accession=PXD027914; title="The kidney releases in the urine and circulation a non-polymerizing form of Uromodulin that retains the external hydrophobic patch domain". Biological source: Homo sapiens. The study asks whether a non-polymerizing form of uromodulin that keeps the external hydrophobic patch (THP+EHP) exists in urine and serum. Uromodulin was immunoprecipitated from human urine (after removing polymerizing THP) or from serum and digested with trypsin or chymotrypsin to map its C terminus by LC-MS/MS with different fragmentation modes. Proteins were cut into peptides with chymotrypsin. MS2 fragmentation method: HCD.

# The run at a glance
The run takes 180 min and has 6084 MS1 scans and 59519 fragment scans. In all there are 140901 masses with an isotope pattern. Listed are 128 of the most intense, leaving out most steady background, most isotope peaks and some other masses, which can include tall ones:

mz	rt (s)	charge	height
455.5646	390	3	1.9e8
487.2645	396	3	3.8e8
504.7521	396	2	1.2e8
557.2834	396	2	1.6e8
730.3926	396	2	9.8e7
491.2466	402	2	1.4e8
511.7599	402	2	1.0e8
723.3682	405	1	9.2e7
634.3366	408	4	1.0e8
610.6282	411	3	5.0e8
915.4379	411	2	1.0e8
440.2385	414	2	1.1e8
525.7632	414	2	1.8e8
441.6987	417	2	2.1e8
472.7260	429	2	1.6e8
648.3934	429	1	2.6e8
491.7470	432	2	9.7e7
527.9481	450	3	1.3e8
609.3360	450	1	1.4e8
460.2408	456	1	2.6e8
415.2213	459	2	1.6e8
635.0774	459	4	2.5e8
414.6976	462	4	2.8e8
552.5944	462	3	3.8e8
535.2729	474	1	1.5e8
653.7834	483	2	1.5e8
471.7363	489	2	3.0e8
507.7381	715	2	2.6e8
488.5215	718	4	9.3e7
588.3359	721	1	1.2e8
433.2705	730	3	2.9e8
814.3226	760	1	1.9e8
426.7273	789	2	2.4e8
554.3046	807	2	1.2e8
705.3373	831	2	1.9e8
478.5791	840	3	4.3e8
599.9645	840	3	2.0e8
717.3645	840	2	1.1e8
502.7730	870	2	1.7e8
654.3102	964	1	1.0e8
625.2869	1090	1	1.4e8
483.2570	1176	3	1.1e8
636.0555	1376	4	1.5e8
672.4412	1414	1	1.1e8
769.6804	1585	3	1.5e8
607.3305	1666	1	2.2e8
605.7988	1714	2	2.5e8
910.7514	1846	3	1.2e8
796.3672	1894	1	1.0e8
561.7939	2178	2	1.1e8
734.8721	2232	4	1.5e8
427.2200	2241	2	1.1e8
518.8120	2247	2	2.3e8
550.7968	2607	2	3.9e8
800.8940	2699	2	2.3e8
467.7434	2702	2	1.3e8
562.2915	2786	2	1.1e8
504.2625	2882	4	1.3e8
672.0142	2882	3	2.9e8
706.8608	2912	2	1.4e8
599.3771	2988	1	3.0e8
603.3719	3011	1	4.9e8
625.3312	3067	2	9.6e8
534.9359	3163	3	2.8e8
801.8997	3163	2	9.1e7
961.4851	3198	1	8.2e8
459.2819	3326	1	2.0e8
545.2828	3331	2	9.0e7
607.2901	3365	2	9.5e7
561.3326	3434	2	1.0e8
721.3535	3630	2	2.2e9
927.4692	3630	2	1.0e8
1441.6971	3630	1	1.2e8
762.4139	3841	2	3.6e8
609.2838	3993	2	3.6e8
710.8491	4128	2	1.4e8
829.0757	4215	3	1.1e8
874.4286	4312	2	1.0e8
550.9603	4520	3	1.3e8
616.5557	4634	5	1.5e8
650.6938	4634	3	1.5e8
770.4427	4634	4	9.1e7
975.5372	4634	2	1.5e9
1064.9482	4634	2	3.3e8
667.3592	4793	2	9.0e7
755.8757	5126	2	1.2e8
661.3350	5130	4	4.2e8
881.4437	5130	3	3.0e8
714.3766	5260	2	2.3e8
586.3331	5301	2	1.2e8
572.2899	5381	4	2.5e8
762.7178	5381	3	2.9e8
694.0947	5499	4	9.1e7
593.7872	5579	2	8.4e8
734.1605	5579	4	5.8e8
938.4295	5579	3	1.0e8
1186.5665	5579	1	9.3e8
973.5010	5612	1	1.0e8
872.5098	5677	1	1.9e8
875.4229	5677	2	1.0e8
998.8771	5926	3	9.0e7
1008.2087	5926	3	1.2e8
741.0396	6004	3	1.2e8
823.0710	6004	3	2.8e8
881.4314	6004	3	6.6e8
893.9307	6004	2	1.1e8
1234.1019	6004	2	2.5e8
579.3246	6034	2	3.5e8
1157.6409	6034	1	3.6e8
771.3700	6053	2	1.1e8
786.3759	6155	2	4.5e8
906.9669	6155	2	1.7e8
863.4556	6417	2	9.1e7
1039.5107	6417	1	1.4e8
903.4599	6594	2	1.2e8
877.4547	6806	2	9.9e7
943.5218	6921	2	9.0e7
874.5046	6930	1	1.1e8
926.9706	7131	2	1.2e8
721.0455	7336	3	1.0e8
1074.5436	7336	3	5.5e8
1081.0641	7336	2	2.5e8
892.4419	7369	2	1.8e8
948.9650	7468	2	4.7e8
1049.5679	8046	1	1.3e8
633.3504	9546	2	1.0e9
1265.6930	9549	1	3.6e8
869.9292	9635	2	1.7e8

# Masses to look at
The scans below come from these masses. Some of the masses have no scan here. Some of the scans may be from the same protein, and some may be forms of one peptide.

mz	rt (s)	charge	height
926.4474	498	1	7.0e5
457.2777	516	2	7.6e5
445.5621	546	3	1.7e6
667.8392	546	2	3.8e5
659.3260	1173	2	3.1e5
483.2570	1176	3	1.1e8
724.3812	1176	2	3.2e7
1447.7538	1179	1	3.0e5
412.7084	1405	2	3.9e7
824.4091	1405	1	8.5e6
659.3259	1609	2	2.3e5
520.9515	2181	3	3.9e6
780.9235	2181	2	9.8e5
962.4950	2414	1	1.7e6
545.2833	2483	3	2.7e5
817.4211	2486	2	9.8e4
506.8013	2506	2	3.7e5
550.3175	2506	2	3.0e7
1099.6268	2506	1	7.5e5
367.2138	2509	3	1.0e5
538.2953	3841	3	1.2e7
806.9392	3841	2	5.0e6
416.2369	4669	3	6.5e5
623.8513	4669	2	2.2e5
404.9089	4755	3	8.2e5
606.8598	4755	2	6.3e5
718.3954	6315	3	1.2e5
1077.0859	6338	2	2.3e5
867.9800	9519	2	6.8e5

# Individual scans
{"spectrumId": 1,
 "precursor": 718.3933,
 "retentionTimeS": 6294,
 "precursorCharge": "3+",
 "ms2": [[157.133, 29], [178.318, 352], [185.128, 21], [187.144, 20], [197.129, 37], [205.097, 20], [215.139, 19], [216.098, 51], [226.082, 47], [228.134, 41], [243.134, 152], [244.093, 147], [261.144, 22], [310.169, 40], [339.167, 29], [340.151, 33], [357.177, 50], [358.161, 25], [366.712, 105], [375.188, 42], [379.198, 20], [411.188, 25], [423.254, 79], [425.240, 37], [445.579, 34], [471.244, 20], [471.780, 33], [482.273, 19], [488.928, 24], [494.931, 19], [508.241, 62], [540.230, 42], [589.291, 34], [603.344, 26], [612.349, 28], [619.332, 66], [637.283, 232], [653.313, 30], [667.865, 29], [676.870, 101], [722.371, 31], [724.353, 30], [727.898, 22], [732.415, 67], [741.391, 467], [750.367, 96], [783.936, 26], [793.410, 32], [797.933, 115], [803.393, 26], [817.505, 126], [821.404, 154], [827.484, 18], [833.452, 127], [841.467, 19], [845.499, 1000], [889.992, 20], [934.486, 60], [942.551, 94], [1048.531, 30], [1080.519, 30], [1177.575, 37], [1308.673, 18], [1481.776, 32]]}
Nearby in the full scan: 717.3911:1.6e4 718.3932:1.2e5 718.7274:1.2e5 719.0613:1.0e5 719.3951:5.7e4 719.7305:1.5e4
Marked peaks:
* 261.144 = y2 +EL
* 375.188 = y3 +N
* 1308.673 = y12
* 482.273 = b4
* 619.332 = b5 +H
* 310.169 = b5++
* 732.415 = b6 +L
* 366.712 = b6++
* 845.499 = b7 +L
* 423.254 = b7++
* 942.551 = b8 +P
* 471.780 = b8++
* 612.349 = b11++ +PPS
* 676.870 = b12++ +E
* 1481.776 = b13 +E
* 741.391 = b13++
* 797.933 = b14++ +L
* 833.452 = b15++ +A
* 889.992 = b16++ +L
* 243.134 = y2-H2O
* 357.177 = y3-H2O
* 358.161 = y3-NH3
* 471.244 = y4-NH3
* 827.484 = b7-H2O
* 603.344 = b11-H2O++
* 667.865 = b12-H2O++
* 817.505 = a7
* 157.133 = internal LA-CO
* 185.128 = internal LA
* 216.098 = internal NE-CO
* 226.082 = internal NE-H2O
* 228.134 = internal LN
* 244.093 = internal NE
* 379.198 = internal PPPS
* 411.188 = internal PPSE
* 508.241 = internal PPPSE
* 540.230 = internal PPSEE
* 637.283 = internal PPPSEE
* 653.313 = internal PPSEEL
ID: RPEVHLLPPPSEELALNEL - near certain, 99%
Source protein: Immunoglobulin heavy constant alpha 1 (IGHA1, P01876) (or a close relative)

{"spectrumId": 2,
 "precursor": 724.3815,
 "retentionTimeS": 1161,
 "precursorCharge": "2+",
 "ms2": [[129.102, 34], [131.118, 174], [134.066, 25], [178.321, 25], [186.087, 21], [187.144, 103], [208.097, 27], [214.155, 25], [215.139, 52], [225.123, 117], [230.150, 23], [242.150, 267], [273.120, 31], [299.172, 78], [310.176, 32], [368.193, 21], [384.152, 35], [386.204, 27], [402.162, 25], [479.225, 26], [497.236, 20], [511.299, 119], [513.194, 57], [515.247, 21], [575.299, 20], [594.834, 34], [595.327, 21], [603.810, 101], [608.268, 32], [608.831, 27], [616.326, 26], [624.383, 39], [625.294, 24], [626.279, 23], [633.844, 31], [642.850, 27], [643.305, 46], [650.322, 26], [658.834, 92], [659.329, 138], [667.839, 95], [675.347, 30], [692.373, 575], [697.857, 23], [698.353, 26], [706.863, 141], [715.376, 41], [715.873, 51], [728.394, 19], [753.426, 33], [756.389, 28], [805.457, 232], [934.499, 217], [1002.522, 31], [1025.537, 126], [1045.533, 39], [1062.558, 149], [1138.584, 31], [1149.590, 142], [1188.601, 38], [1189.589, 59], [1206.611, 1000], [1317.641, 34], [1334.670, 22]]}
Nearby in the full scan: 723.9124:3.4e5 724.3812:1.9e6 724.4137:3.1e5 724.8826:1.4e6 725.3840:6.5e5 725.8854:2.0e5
Marked peaks:
* 310.176 = y2 +KY
* 692.373 = y5 +PRE
* 805.457 = y6 +L
* 934.499 = y7 +E
* 1062.558 = y8 +Q
* 1149.590 = y9 +S
* 575.299 = y9++
* 1206.611 = y10 +G
* 603.810 = y10++
* 1334.670 = y11 +Q
* 667.839 = y11++
* 242.150 = b2 +LQ
* 299.172 = b3 +G
* 386.204 = b4 +S
* 643.305 = b6 +QE
* 756.389 = b7 +L
* 1138.584 = b10 +PRE
* 633.844 = b11++ +K
* 675.347 = y5-NH3
* 1045.533 = y8-NH3
* 1188.601 = y10-H2O
* 1189.589 = y10-NH3
* 1317.641 = y11-NH3
* 658.834 = y11-H2O++
* 659.329 = y11-NH3++
* 225.123 = b2-NH3
* 368.193 = b4-H2O
* 497.236 = b5-NH3
* 625.294 = b6-H2O
* 626.279 = b6-NH3
* 214.155 = a2
* 728.394 = a7
* 715.376 = p-H2O++
* 715.873 = p-NH3++
* 186.087 = internal QG
* 273.120 = internal QGS
* 402.162 = internal GSQE
* 511.299 = internal PREK
ID: LQGSQELPREKY - near certain, 99%
Source protein: Immunoglobulin heavy constant alpha 1 (IGHA1, P01876) (or a close relative)

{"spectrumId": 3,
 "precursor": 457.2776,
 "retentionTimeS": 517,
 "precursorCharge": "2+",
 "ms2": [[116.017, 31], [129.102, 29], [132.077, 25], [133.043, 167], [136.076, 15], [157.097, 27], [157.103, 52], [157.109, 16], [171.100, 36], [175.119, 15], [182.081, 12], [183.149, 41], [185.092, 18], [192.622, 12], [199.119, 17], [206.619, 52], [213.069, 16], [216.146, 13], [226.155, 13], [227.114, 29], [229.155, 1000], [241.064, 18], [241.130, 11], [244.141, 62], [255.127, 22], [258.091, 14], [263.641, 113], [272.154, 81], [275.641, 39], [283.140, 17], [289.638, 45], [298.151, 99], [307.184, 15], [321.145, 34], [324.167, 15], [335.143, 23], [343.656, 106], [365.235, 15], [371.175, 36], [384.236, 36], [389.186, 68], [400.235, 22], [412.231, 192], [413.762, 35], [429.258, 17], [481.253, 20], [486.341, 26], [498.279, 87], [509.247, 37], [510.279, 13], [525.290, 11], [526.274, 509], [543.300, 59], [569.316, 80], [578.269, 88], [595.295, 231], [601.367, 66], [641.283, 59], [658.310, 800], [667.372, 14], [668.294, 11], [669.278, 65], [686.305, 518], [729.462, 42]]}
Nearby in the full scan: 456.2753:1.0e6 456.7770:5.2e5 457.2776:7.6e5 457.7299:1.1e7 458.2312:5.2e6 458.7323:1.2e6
Marked peaks:
* 175.119 = y1 +R
* 486.341 = y4 +VLV
* 601.367 = y5 +D
* 729.462 = y6 +K
* 365.235 = y6++
* 413.762 = y7++ +P
* 185.092 = b2 +SP
* 157.109 = y1-H2O
* 157.097 = a2
ID: SPKDVLVR - likely, 70%
Source protein: Immunoglobulin heavy constant alpha 1 (IGHA1, P01876) (or a close relative), if the peptide is right

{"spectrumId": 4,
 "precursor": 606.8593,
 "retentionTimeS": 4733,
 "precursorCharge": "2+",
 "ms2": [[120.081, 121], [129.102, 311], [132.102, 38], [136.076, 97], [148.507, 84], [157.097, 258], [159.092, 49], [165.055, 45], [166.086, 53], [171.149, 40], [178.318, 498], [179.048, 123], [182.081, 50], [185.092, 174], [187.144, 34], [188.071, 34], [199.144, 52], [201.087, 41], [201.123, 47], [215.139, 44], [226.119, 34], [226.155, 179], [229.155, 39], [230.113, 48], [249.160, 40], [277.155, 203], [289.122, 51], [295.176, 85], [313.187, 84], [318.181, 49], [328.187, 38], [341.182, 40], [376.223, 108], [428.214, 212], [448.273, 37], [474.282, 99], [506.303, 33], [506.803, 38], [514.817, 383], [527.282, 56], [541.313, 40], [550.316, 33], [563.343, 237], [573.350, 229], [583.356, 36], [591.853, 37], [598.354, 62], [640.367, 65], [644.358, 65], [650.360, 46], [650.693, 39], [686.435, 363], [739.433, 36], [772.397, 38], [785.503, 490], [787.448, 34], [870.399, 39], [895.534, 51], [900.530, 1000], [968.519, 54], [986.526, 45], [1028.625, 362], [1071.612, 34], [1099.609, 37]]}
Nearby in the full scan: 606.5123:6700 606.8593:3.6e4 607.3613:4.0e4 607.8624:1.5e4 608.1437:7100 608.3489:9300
Marked peaks:
* 132.102 = y1 +L
* 318.181 = y2 +W
* 474.282 = y3 +R
* 573.350 = y4 +V
* 686.435 = y5 +L
* 785.503 = y6 +V
* 900.530 = y7 +D
* 1028.625 = y8 +K
* 514.817 = y8++
* 563.343 = y9++ +P
* 185.092 = b2 +SP
* 313.187 = b3 +K
* 428.214 = b4 +D
* 527.282 = b5 +V
* 640.367 = b6 +L
* 739.433 = b7 +V
* 895.534 = b8 +R
* 448.273 = b8++
* 541.313 = b9++ +W
* 506.303 = y8-NH3++
* 295.176 = b3-H2O
* 157.097 = a2
* 226.155 = internal PK
* 328.187 = internal DVL
* 341.182 = internal PKD
* 159.092 = W immonium
* 506.803 = y8-NH3++ isotope
ID: SPKDVLVRWL - near certain, 99%
Source protein: Immunoglobulin heavy constant alpha 1 (IGHA1, P01876) (or a close relative)

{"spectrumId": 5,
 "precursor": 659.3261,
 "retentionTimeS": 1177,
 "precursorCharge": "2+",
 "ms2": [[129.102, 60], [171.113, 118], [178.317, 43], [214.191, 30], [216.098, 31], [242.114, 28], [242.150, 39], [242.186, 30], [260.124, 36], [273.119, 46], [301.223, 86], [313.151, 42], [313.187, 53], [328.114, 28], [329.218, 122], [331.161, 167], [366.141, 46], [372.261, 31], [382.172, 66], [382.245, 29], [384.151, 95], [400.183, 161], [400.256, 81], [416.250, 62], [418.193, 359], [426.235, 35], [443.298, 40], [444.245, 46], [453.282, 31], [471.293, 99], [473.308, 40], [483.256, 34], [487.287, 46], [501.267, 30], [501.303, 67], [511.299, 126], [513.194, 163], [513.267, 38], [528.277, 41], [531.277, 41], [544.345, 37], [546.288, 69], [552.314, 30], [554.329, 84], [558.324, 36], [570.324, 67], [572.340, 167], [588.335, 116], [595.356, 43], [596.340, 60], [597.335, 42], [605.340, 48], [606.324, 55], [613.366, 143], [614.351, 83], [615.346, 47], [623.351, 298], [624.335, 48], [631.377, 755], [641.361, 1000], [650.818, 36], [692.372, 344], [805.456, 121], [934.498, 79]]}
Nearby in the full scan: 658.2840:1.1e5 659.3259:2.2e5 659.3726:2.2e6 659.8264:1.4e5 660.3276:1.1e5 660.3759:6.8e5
Compared with scan 2, this peptide measures about 130.11 Da lighter. Recurring here: that scan's y5, y6 and y7. Shifted by that mass: scan 2's b6 to 513.194 (b5 here).
Marked peaks:
* 692.372 = y5
* 805.456 = y6 +L
* 934.498 = y7 +E
* 384.151 = b4
* 513.194 = b5 +E
* 366.141 = b4-H2O
ID: [Gln->pyro-Glu]-QGSQELPREKY - very likely, 90%
Source protein: Immunoglobulin heavy constant alpha 1 (IGHA1, P01876) (or a close relative)

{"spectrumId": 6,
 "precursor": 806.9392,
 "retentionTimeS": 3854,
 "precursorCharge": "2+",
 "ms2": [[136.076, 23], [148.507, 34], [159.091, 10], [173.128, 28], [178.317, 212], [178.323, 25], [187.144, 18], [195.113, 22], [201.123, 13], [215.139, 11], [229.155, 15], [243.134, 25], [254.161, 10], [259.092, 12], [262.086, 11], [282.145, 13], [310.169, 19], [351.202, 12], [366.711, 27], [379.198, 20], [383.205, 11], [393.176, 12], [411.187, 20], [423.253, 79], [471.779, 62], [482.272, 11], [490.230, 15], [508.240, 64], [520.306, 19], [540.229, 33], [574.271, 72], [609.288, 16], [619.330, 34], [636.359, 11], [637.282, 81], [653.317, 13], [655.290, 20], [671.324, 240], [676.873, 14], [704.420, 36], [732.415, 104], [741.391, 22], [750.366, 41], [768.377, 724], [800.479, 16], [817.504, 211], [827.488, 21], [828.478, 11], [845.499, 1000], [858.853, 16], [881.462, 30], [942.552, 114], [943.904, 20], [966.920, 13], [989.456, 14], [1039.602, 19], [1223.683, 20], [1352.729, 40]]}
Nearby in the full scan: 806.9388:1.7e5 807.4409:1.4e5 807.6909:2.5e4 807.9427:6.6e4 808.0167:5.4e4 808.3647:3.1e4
Against scan 1, the neutral mass is about 540.29 Da lighter. Recurring here: that scan's b5, b6, b7, b7++, b8, b8++, b12++ and b13++. Moved by the same mass: that scan's y12 to 768.377 (y7 here).
Marked peaks:
* 574.271 = y5
* 671.324 = y6 +P
* 768.377 = y7 +P
* 881.462 = y8 +L
* 254.161 = b2 +RP
* 383.205 = b3 +E
* 482.272 = b4 +V
* 619.330 = b5 +H
* 732.415 = b6 +L
* 845.499 = b7 +L
* 423.253 = b7++
* 942.552 = b8 +P
* 471.779 = b8++
* 1039.602 = b9 +P
* 520.306 = b9++
* 1223.683 = b11 +PS
* 1352.729 = b12 +E
* 676.873 = b12++
* 741.391 = b13++ +E
* 243.134 = y2-H2O
* 653.317 = y6-H2O
* 750.366 = y7-H2O
* 827.488 = b7-H2O
* 828.478 = b7-NH3
* 704.420 = a6
* 817.504 = a7
* 195.113 = internal PP
* 259.092 = internal EE
* 282.145 = internal PPS
* 379.198 = internal PPPS
* 411.187 = internal PPSE
* 508.240 = internal PPPSE
* 540.229 = internal PPSEE
* 637.282 = internal PPPSEE
ID: RPEVHLLPPPSEEL - near certain, 99%
Source protein: Immunoglobulin heavy constant alpha 1 (IGHA1, P01876) (or a close relative)

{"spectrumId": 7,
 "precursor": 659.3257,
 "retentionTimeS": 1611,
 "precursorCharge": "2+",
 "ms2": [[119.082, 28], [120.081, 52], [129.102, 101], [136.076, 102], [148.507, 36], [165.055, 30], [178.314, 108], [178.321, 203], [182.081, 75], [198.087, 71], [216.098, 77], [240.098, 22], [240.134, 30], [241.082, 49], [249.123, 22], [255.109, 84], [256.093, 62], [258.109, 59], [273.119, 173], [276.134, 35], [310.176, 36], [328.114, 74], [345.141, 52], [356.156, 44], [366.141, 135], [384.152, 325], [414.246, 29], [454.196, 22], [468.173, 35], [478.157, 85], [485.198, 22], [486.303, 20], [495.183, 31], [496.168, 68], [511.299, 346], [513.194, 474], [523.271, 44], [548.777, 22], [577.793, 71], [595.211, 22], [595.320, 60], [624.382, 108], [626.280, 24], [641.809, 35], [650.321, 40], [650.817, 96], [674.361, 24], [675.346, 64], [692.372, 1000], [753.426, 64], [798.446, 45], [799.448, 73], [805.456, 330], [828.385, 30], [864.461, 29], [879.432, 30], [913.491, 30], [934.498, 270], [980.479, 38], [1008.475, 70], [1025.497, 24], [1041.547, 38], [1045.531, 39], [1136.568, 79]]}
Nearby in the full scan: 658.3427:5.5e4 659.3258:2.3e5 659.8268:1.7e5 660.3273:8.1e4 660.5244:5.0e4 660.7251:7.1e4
The same precursor as scan 5, but 7 min later. The peaks in common include that scan's b4, b5, y5, y6 and y7.
Marked peaks:
* 182.081 = y1 +Y
* 310.176 = y2 +K
* 595.320 = y4 +RE
* 692.372 = y5 +P
* 805.456 = y6 +L
* 934.498 = y7 +E
* 256.093 = b3 +[Gln->pyro-Glu]-QGS
* 384.152 = b4 +Q
* 513.194 = b5 +E
* 626.280 = b6 +L
* 879.432 = b8 +PR
* 1008.475 = b9 +E
* 1136.568 = b10 +K
* 674.361 = y5-H2O
* 675.346 = y5-NH3
* 1045.531 = y8-NH3
* 523.271 = y8-NH3++
* 366.141 = b4-H2O
* 495.183 = b5-H2O
* 496.168 = b5-NH3
* 356.156 = a4
* 485.198 = a5
* 980.479 = a9
* 650.321 = p-H2O++
* 650.817 = p-NH3++
* 198.087 = internal SQ-H2O
* 216.098 = internal SQ
* 240.098 = internal QE-H2O
* 255.109 = internal GSQ-H2O
* 258.109 = internal QE
* 273.119 = internal GSQ
* 345.141 = internal SQE
* 414.246 = internal REK
* 511.299 = internal PREK
* 136.076 = Y immonium
ID: [Gln->pyro-Glu]-QGSQELPREKY - near certain, 99%
Source protein: Immunoglobulin heavy constant alpha 1 (IGHA1, P01876) (or a close relative)

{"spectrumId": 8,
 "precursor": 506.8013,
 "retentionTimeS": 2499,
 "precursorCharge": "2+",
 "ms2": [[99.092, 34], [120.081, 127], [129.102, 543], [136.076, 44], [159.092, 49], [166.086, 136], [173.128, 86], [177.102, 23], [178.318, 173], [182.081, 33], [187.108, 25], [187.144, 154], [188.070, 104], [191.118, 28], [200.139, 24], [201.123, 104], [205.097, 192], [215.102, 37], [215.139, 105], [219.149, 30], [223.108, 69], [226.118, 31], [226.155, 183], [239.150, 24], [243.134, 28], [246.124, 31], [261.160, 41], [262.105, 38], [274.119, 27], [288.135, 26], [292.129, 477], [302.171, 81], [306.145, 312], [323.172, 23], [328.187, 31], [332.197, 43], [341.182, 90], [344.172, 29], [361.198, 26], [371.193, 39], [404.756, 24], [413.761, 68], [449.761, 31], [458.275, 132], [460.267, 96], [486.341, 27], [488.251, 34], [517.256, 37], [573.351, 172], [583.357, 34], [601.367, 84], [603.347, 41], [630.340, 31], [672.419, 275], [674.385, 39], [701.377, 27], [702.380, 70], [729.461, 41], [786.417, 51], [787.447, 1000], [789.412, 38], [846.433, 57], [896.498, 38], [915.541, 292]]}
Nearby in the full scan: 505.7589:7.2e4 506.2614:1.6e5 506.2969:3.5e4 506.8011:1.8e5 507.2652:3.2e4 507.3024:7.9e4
Marked peaks:
* 205.097 = y1 +W
* 361.198 = y2 +R
* 460.267 = y3 +V
* 573.351 = y4 +L
* 672.419 = y5 +V
* 787.447 = y6 +D
* 915.541 = y7 +K
* 458.275 = y7++
* 226.155 = b2 +PK
* 341.182 = b3 +D
* 404.756 = b7++
* 344.172 = y2-NH3
* 449.761 = y7-NH3++
* 323.172 = b3-H2O
* 187.108 = internal DV-CO
* 215.102 = internal DV
* 328.187 = internal DVL
* 159.092 = W immonium
ID: PKDVLVRW - near certain, 99%
Source protein: Immunoglobulin heavy constant alpha 1 (IGHA1, P01876) (or a close relative)

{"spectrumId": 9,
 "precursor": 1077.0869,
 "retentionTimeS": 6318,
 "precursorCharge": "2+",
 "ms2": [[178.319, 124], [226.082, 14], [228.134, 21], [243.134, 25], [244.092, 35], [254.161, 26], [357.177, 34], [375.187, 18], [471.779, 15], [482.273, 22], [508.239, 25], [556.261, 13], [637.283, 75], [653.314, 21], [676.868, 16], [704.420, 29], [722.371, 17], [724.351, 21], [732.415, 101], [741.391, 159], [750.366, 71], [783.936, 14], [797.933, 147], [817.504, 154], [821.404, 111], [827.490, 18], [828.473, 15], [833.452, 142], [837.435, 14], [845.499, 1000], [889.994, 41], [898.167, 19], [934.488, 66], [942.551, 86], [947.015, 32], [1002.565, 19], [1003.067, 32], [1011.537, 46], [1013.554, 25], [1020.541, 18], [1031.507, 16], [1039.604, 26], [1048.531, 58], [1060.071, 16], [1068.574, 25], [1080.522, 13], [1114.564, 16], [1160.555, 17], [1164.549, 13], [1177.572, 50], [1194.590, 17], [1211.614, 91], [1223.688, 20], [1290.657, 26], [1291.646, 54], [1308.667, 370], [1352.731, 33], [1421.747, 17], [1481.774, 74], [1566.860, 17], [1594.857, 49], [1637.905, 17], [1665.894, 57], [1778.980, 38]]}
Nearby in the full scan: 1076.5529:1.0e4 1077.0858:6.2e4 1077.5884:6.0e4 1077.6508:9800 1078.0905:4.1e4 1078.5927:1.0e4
Same neutral mass as scan 1, in a different charge state and at about the same time. Recurring here: scan 1's b12++, b13, b13++, b14++, b15++, b16++, y3 and y12.
Marked peaks:
* 375.187 = y3 +NEL
* 1114.564 = y10
* 1211.614 = y11 +P
* 1308.667 = y12 +P
* 1421.747 = y13 +L
* 254.161 = b2 +RP
* 482.273 = b4 +EV
* 732.415 = b6 +HL
* 845.499 = b7 +L
* 942.551 = b8 +P
* 1039.604 = b9 +P
* 1223.688 = b11 +PS
* 1352.731 = b12 +E
* 676.868 = b12++
* 1481.774 = b13 +E
* 741.391 = b13++
* 1594.857 = b14 +L
* 797.933 = b14++
* 1665.894 = b15 +A
* 833.452 = b15++
* 1778.980 = b16 +L
* 889.994 = b16++
* 947.015 = b17++ +N
* 1011.537 = b18++ +E
* 243.134 = y2-H2O
* 357.177 = y3-H2O
* 1194.590 = y11-NH3
* 1290.657 = y12-H2O
* 1291.646 = y12-NH3
* 827.490 = b7-H2O
* 828.473 = b7-NH3
* 704.420 = a6
* 817.504 = a7
* 1566.860 = a14
* 1637.905 = a15
* 1068.574 = p-NH3++
* 226.082 = internal NE-H2O
* 228.134 = internal LN
* 244.092 = internal NE
* 508.239 = internal PPPSE
* 556.261 = internal PSEEL
* 637.283 = internal PPPSEE
* 653.314 = internal PPSEEL
ID: RPEVHLLPPPSEELALNEL - near certain, 99%
Source protein: Immunoglobulin heavy constant alpha 1 (IGHA1, P01876) (or a close relative)

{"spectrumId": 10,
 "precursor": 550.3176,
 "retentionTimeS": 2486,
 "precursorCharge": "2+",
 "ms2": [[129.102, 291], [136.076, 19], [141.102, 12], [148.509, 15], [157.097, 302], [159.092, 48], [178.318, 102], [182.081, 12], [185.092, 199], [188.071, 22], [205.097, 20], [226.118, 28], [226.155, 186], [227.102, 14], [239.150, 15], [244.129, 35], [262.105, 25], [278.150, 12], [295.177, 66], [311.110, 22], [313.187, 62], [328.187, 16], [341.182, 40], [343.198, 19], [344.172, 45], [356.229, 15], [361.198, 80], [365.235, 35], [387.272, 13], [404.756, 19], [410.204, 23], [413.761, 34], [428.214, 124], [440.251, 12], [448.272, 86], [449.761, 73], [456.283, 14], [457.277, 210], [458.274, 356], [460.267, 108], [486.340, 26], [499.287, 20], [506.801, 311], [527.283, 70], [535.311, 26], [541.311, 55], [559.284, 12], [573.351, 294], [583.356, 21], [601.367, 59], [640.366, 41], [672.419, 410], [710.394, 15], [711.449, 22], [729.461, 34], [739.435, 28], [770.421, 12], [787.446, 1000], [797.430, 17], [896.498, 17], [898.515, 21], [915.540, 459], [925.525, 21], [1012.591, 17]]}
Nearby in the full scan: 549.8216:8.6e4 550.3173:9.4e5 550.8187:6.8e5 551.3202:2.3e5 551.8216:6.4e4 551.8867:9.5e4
Compared with scan 8, this peptide measures about 87.03 Da heavier. The two peak together, so the shorter may have broken off the longer in the ion source. Shared peaks include scan 8's y1, y2, y3, y4, y5, y6, y7 and y7++. Moved by the same mass, divided by the ion's charge: that scan's b2 to 313.187 (b3 here), b3 to 428.214 (b4 here), b7++ to 448.272 (b8++ here).
Marked peaks:
* 205.097 = y1 +W
* 361.198 = y2 +R
* 460.267 = y3 +V
* 573.351 = y4 +L
* 672.419 = y5 +V
* 787.446 = y6 +D
* 915.540 = y7 +K
* 458.274 = y7++
* 1012.591 = y8 +P
* 506.801 = y8++
* 185.092 = b2 +SP
* 313.187 = b3 +K
* 428.214 = b4 +D
* 527.283 = b5 +V
* 640.366 = b6 +L
* 739.435 = b7 +V
* 448.272 = b8++ +R
* 344.172 = y2-NH3
* 770.421 = y6-NH3
* 898.515 = y7-NH3
* 449.761 = y7-NH3++
* 295.177 = b3-H2O
* 410.204 = b4-H2O
* 157.097 = a2
* 499.287 = a5
* 541.311 = p-H2O++
* 226.155 = internal PK
* 244.129 = internal KD
* 328.187 = internal DVL
* 341.182 = internal PKD
* 343.198 = internal KDV
* 440.251 = internal PKDV
* 456.283 = internal KDVL
* 159.092 = W immonium
ID: SPKDVLVRW - near certain, 99%
Source protein: Immunoglobulin heavy constant alpha 1 (IGHA1, P01876) (or a close relative)

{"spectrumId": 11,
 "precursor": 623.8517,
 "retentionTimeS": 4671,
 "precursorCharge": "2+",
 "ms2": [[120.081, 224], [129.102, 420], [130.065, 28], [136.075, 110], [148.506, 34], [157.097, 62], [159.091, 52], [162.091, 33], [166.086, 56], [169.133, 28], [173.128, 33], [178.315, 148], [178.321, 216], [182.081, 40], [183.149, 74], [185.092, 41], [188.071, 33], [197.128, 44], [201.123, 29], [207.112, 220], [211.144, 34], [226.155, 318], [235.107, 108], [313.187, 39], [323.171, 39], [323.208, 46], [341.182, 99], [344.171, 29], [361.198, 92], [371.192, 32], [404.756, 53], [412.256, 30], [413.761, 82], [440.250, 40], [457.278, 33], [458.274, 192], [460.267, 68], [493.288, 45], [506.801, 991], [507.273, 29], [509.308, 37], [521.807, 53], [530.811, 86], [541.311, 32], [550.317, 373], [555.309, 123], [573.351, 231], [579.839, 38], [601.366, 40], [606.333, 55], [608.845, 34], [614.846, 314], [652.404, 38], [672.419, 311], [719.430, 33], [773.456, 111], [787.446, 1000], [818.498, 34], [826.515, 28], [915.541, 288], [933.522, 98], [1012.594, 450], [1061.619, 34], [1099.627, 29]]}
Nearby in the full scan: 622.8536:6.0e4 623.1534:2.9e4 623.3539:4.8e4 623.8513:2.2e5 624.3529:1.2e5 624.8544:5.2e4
Compared with scan 10, the neutral mass is about 147.07 Da heavier. Recurring here: scan 10's y2, y3, y4, y5, y7, y7++, y8 and y8++. Shifted by that mass, divided by the ion's charge: that scan's b8++ to 521.807 (b9++ here).
Marked peaks:
* 361.198 = y2 +RW
* 460.267 = y3 +V
* 573.351 = y4 +L
* 672.419 = y5 +V
* 915.541 = y7 +KD
* 458.274 = y7++
* 1012.594 = y8 +P
* 506.801 = y8++
* 1099.627 = y9 +S
* 550.317 = y9++
* 235.107 = b2 +FS
* 521.807 = b9++
* 344.171 = y2-NH3
* 541.311 = y9-H2O++
* 207.112 = a2
* 614.846 = p-H2O++
* 157.097 = internal SP-CO
* 185.092 = internal SP
* 226.155 = internal PK
* 313.187 = internal SPK
* 341.182 = internal PKD
* 440.250 = internal PKDV
* 652.404 = internal PKDVLV
* 120.081 = F immonium
* 159.091 = W immonium
ID: FSPKDVLVRW - near certain, 99%
Source protein: Immunoglobulin heavy constant alpha 1 (IGHA1, P01876) (or a close relative)

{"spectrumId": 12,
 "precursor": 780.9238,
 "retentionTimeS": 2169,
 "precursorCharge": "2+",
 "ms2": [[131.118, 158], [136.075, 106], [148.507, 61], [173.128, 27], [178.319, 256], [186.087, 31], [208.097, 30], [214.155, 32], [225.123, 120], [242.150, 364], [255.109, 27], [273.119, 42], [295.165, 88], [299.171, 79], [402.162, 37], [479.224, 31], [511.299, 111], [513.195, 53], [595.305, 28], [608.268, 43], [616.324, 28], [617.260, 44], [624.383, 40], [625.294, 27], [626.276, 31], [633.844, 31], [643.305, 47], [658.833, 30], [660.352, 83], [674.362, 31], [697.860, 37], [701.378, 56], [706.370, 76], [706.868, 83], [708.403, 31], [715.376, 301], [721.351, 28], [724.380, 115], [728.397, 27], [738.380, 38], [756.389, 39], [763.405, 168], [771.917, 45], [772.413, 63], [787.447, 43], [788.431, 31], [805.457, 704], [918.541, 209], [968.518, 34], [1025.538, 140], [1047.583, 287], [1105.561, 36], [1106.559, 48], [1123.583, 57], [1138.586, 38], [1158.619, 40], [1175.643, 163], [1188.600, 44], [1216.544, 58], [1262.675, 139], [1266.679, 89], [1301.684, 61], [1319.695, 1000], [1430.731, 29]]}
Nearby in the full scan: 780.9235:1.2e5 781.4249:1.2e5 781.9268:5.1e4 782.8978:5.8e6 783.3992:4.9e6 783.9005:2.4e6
Compared with scan 2, this peptide measures about 113.08 Da heavier. Shared peaks include that scan's b2, b3, b6, b7, b10 and b11++. Shifted by that mass: scan 2's y5 to 805.457 (y6 here), y6 to 918.541 (y7 here), y7 to 1047.583 (y8 here), y8 to 1175.643 (y9 here), y9 to 1262.675 (y10 here).
Marked peaks:
* 295.165 = y2 +YL
* 708.403 = y5 +REK
* 805.457 = y6 +P
* 918.541 = y7 +L
* 1047.583 = y8 +E
* 1175.643 = y9 +Q
* 1262.675 = y10 +S
* 1319.695 = y11 +G
* 660.352 = y11++
* 724.380 = y12++ +Q
* 242.150 = b2 +LQ
* 299.171 = b3 +G
* 643.305 = b6 +SQE
* 756.389 = b7 +L
* 1138.586 = b10 +PRE
* 1266.679 = b11 +K
* 633.844 = b11++
* 715.376 = b12++ +Y
* 787.447 = y6-H2O
* 788.431 = y6-NH3
* 1158.619 = y9-NH3
* 1301.684 = y11-H2O
* 1430.731 = y12-NH3
* 225.123 = b2-NH3
* 625.294 = b6-H2O
* 626.276 = b6-NH3
* 738.380 = b7-H2O
* 706.370 = b12-H2O++
* 706.868 = b12-NH3++
* 214.155 = a2
* 728.397 = a7
* 771.917 = p-H2O++
* 772.413 = p-NH3++
* 186.087 = internal QG
* 255.109 = internal QGS-H2O
* 273.119 = internal QGS
* 402.162 = internal GSQE
* 511.299 = internal PREK
* 674.362 = internal PREKY
* 136.075 = Y immonium
ID: LQGSQELPREKYL - near certain, 99%
Source protein: Immunoglobulin heavy constant alpha 1 (IGHA1, P01876) (or a close relative)

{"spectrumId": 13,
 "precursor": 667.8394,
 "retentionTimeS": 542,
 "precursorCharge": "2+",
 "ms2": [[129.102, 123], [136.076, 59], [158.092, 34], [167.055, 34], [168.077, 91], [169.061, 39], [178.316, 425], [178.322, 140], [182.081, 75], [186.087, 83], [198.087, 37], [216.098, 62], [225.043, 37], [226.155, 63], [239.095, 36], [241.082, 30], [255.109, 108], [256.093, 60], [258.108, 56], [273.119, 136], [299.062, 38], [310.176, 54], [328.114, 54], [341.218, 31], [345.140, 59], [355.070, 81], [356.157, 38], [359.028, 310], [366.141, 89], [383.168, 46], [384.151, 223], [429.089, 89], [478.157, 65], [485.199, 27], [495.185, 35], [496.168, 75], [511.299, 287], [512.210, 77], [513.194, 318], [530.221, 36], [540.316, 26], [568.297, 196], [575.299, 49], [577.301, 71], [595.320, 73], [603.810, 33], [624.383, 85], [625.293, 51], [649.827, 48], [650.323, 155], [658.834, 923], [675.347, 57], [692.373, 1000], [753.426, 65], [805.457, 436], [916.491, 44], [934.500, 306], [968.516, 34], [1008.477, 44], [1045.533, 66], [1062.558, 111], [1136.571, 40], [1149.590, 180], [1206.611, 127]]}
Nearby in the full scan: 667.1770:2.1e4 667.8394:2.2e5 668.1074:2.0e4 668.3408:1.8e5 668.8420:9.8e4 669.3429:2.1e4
Relative to scan 5, the neutral mass is about 17.03 Da heavier. Shared peaks include scan 5's y5, y6 and y7. Shifted by that mass: that scan's b5 to 530.221.
Marked peaks:
* 182.081 = y1 +Y
* 310.176 = y2 +K
* 595.320 = y4 +RE
* 692.373 = y5 +P
* 805.457 = y6 +L
* 934.500 = y7 +E
* 1062.558 = y8 +Q
* 1149.590 = y9 +S
* 575.299 = y9++
* 1206.611 = y10 +G
* 603.810 = y10++
* 186.087 = b2 +QG
* 273.119 = b3 +S
* 530.221 = b5 +QE
* 577.301 = b10++
* 675.347 = y5-NH3
* 916.491 = y7-H2O
* 1045.533 = y8-NH3
* 168.077 = b2-H2O
* 169.061 = b2-NH3
* 255.109 = b3-H2O
* 256.093 = b3-NH3
* 383.168 = b4-H2O
* 384.151 = b4-NH3
* 512.210 = b5-H2O
* 513.194 = b5-NH3
* 625.293 = b6-H2O
* 1008.477 = b9-NH3
* 1136.571 = b10-NH3
* 568.297 = b10-H2O++
* 158.092 = a2
* 658.834 = p-H2O++
* 198.087 = internal SQ-H2O
* 216.098 = internal SQ
* 258.108 = internal QE
* 345.140 = internal SQE
* 511.299 = internal PREK
* 136.076 = Y immonium
ID: QGSQELPREKY - near certain, 99%
Source protein: Immunoglobulin heavy constant alpha 1 (IGHA1, P01876) (or a close relative)

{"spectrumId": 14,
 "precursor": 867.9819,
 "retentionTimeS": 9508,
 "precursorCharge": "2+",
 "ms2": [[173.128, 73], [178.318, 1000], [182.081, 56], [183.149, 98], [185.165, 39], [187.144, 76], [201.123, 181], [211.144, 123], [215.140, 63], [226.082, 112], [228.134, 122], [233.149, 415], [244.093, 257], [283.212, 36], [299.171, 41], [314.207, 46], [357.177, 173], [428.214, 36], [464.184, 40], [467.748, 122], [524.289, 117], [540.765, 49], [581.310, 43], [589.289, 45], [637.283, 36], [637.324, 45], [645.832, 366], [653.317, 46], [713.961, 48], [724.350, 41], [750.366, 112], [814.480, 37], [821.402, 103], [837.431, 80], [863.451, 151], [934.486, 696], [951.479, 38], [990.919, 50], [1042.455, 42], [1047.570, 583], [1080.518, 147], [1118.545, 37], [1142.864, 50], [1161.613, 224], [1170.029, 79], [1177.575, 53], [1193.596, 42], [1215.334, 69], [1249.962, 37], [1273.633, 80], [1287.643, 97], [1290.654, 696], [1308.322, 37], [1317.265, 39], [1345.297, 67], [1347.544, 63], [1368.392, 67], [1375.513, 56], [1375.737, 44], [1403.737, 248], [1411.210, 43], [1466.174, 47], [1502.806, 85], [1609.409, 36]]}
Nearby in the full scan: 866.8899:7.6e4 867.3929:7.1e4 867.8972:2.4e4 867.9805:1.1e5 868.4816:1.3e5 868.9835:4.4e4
Marked peaks:
* 233.149 = y2 +TL
* 211.144 = b2 +LP
* 750.366 = b7
* 863.451 = b8 +L
* 934.486 = b9 +A
* 1047.570 = b10 +L
* 1161.613 = b11 +N
* 1290.654 = b12 +E
* 1403.737 = b13 +L
* 1502.806 = b14 +V
* 215.140 = y2-H2O
* 314.207 = y3-H2O
* 1273.633 = b12-NH3
* 183.149 = a2
* 1375.737 = a13
* 173.128 = internal VT-CO
* 201.123 = internal VT
* 226.082 = internal NE-H2O
* 228.134 = internal LN
* 244.093 = internal NE
* 299.171 = internal ALN
* 357.177 = internal LNE
* 428.214 = internal ALNE
* 637.283 = internal PPPSEE
* 653.317 = internal PPSEEL
ID: LPPPSEELALNELVTL - near certain, 98%
Source protein: Immunoglobulin heavy constant alpha 1 (IGHA1, P01876) (or a close relative)

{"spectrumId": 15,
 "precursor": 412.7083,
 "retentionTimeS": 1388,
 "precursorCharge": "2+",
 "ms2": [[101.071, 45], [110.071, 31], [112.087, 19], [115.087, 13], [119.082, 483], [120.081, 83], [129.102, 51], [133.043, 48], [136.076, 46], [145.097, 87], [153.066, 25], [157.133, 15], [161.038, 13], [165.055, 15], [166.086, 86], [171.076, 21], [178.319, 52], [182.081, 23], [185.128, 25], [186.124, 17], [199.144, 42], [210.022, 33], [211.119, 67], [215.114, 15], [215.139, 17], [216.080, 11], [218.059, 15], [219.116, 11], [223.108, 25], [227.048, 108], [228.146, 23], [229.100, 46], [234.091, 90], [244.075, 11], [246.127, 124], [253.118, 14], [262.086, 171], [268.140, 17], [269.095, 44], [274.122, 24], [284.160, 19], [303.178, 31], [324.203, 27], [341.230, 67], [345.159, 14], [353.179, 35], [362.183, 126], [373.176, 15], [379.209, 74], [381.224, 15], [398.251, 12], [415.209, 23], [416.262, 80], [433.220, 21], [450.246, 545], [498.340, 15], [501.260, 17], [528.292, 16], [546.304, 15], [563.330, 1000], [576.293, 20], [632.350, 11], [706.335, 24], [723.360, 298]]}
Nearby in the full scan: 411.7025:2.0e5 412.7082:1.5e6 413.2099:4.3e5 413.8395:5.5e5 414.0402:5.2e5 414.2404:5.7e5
Marked peaks:
* 166.086 = y1 +F
* 223.108 = y2 +G
* 379.209 = y3 +R
* 450.246 = y4 +A
* 563.330 = y5 +L
* 723.360 = y6 +C[Carbamidomethyl]
* 362.183 = y6++
* 262.086 = b2 +TC[Carbamidomethyl]
* 433.220 = y4-NH3
* 546.304 = y5-NH3
* 706.335 = y6-NH3
* 244.075 = b2-H2O
* 234.091 = a2
* 157.133 = internal LA-CO
* 185.128 = internal LA
* 228.146 = internal AR
* 246.127 = internal C[Carbamidomethyl]L-CO
* 274.122 = internal C[Carbamidomethyl]L
* 341.230 = internal LAR
* 345.159 = internal C[Carbamidomethyl]LA
* 398.251 = internal LARG
* 501.260 = internal C[Carbamidomethyl]LAR
* 112.087 = R-NH3 immonium
* 120.081 = F immonium
* 133.043 = C(cam) immonium
ID: TC[Carbamidomethyl]LARGF - near certain, 99%
Source protein: Immunoglobulin heavy constant alpha 1 (IGHA1, P01876) (or a close relative)

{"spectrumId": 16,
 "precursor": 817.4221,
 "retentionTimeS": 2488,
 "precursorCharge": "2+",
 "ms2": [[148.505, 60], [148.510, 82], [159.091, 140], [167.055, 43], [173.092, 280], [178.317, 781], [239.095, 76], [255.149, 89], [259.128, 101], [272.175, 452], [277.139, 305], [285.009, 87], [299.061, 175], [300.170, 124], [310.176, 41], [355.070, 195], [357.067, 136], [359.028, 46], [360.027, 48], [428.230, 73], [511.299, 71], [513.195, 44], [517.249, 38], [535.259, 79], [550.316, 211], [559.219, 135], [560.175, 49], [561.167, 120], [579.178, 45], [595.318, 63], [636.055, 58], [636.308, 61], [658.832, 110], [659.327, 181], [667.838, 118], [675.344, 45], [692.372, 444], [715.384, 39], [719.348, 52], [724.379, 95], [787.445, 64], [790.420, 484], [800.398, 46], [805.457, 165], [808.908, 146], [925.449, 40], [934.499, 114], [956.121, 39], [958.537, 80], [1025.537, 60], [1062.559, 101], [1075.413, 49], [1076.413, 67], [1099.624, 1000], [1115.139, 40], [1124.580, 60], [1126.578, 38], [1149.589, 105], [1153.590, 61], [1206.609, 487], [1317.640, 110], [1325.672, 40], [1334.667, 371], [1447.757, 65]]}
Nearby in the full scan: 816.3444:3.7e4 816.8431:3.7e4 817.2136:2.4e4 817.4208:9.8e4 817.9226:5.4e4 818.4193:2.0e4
Against scan 2, this peptide measures about 186.08 Da heavier. The peaks in common include scan 2's y5, y6, y7, y8, y9, y10, y11 and y11++. Shifted by that mass: scan 2's b2 to 428.230 (b3 here).
Marked peaks:
* 310.176 = y2 +KY
* 595.318 = y4 +RE
* 692.372 = y5 +P
* 805.457 = y6 +L
* 934.499 = y7 +E
* 1062.559 = y8 +Q
* 1149.589 = y9 +S
* 1206.609 = y10 +G
* 1334.667 = y11 +Q
* 667.838 = y11++
* 1447.757 = y12 +L
* 724.379 = y12++
* 300.170 = b2 +WL
* 428.230 = b3 +Q
* 675.344 = y5-NH3
* 787.445 = y6-H2O
* 1317.640 = y11-NH3
* 658.832 = y11-H2O++
* 659.327 = y11-NH3++
* 925.449 = b8-NH3
* 272.175 = a2
* 808.908 = p-NH3++
* 511.299 = internal PREK
* 159.091 = W immonium
ID: WLQGSQELPREKY - near certain, 99%
Source protein: Immunoglobulin heavy constant alpha 1 (IGHA1, P01876) (or a close relative)

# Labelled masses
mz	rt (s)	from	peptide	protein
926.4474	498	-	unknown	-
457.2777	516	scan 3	SPKDVLVR (uncertain)	IGHA1 (or a close relative), if the peptide is right
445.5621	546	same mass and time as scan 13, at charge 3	QGSQELPREKY	IGHA1 (or a close relative)
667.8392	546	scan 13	QGSQELPREKY	IGHA1 (or a close relative)
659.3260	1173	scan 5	[Gln->pyro-Glu]-QGSQELPREKY	IGHA1 (or a close relative)
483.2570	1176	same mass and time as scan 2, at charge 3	LQGSQELPREKY	IGHA1 (or a close relative)
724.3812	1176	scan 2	LQGSQELPREKY	IGHA1 (or a close relative)
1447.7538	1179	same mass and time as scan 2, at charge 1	LQGSQELPREKY	IGHA1 (or a close relative)
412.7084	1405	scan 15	TC[Carbamidomethyl]LARGF	IGHA1 (or a close relative)
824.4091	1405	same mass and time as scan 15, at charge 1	TC[Carbamidomethyl]LARGF	IGHA1 (or a close relative)
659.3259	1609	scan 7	[Gln->pyro-Glu]-QGSQELPREKY	IGHA1 (or a close relative)
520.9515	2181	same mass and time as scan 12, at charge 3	LQGSQELPREKYL	IGHA1 (or a close relative)
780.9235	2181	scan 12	LQGSQELPREKYL	IGHA1 (or a close relative)
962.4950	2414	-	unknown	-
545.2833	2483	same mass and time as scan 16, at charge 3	WLQGSQELPREKY	IGHA1 (or a close relative)
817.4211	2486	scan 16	WLQGSQELPREKY	IGHA1 (or a close relative)
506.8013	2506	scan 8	PKDVLVRW	IGHA1 (or a close relative)
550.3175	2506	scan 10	SPKDVLVRW	IGHA1 (or a close relative)
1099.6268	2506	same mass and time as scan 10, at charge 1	SPKDVLVRW	IGHA1 (or a close relative)
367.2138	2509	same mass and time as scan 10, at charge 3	SPKDVLVRW	IGHA1 (or a close relative)
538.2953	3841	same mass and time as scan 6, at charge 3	RPEVHLLPPPSEEL	IGHA1 (or a close relative)
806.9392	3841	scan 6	RPEVHLLPPPSEEL	IGHA1 (or a close relative)
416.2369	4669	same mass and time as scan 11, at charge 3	FSPKDVLVRW	IGHA1 (or a close relative)
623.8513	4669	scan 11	FSPKDVLVRW	IGHA1 (or a close relative)
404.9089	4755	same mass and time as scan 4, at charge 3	SPKDVLVRWL	IGHA1 (or a close relative)
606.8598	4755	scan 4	SPKDVLVRWL	IGHA1 (or a close relative)
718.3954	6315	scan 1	RPEVHLLPPPSEELALNEL	IGHA1 (or a close relative)
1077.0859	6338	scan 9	RPEVHLLPPPSEELALNEL	IGHA1 (or a close relative)
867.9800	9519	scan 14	LPPPSEELALNELVTL	IGHA1 (or a close relative)

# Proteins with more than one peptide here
- Scans 1, 2, 4, 5, 6, 7, 8, 9, 10, 11, 12, 13, 14, 15 and 16: 12 peptides of Immunoglobulin heavy constant alpha 1 (IGHA1, P01876). These scans cover residues 227-277 of its 398 residues. Each could also come from a close relative. Scan 3 may belong here too.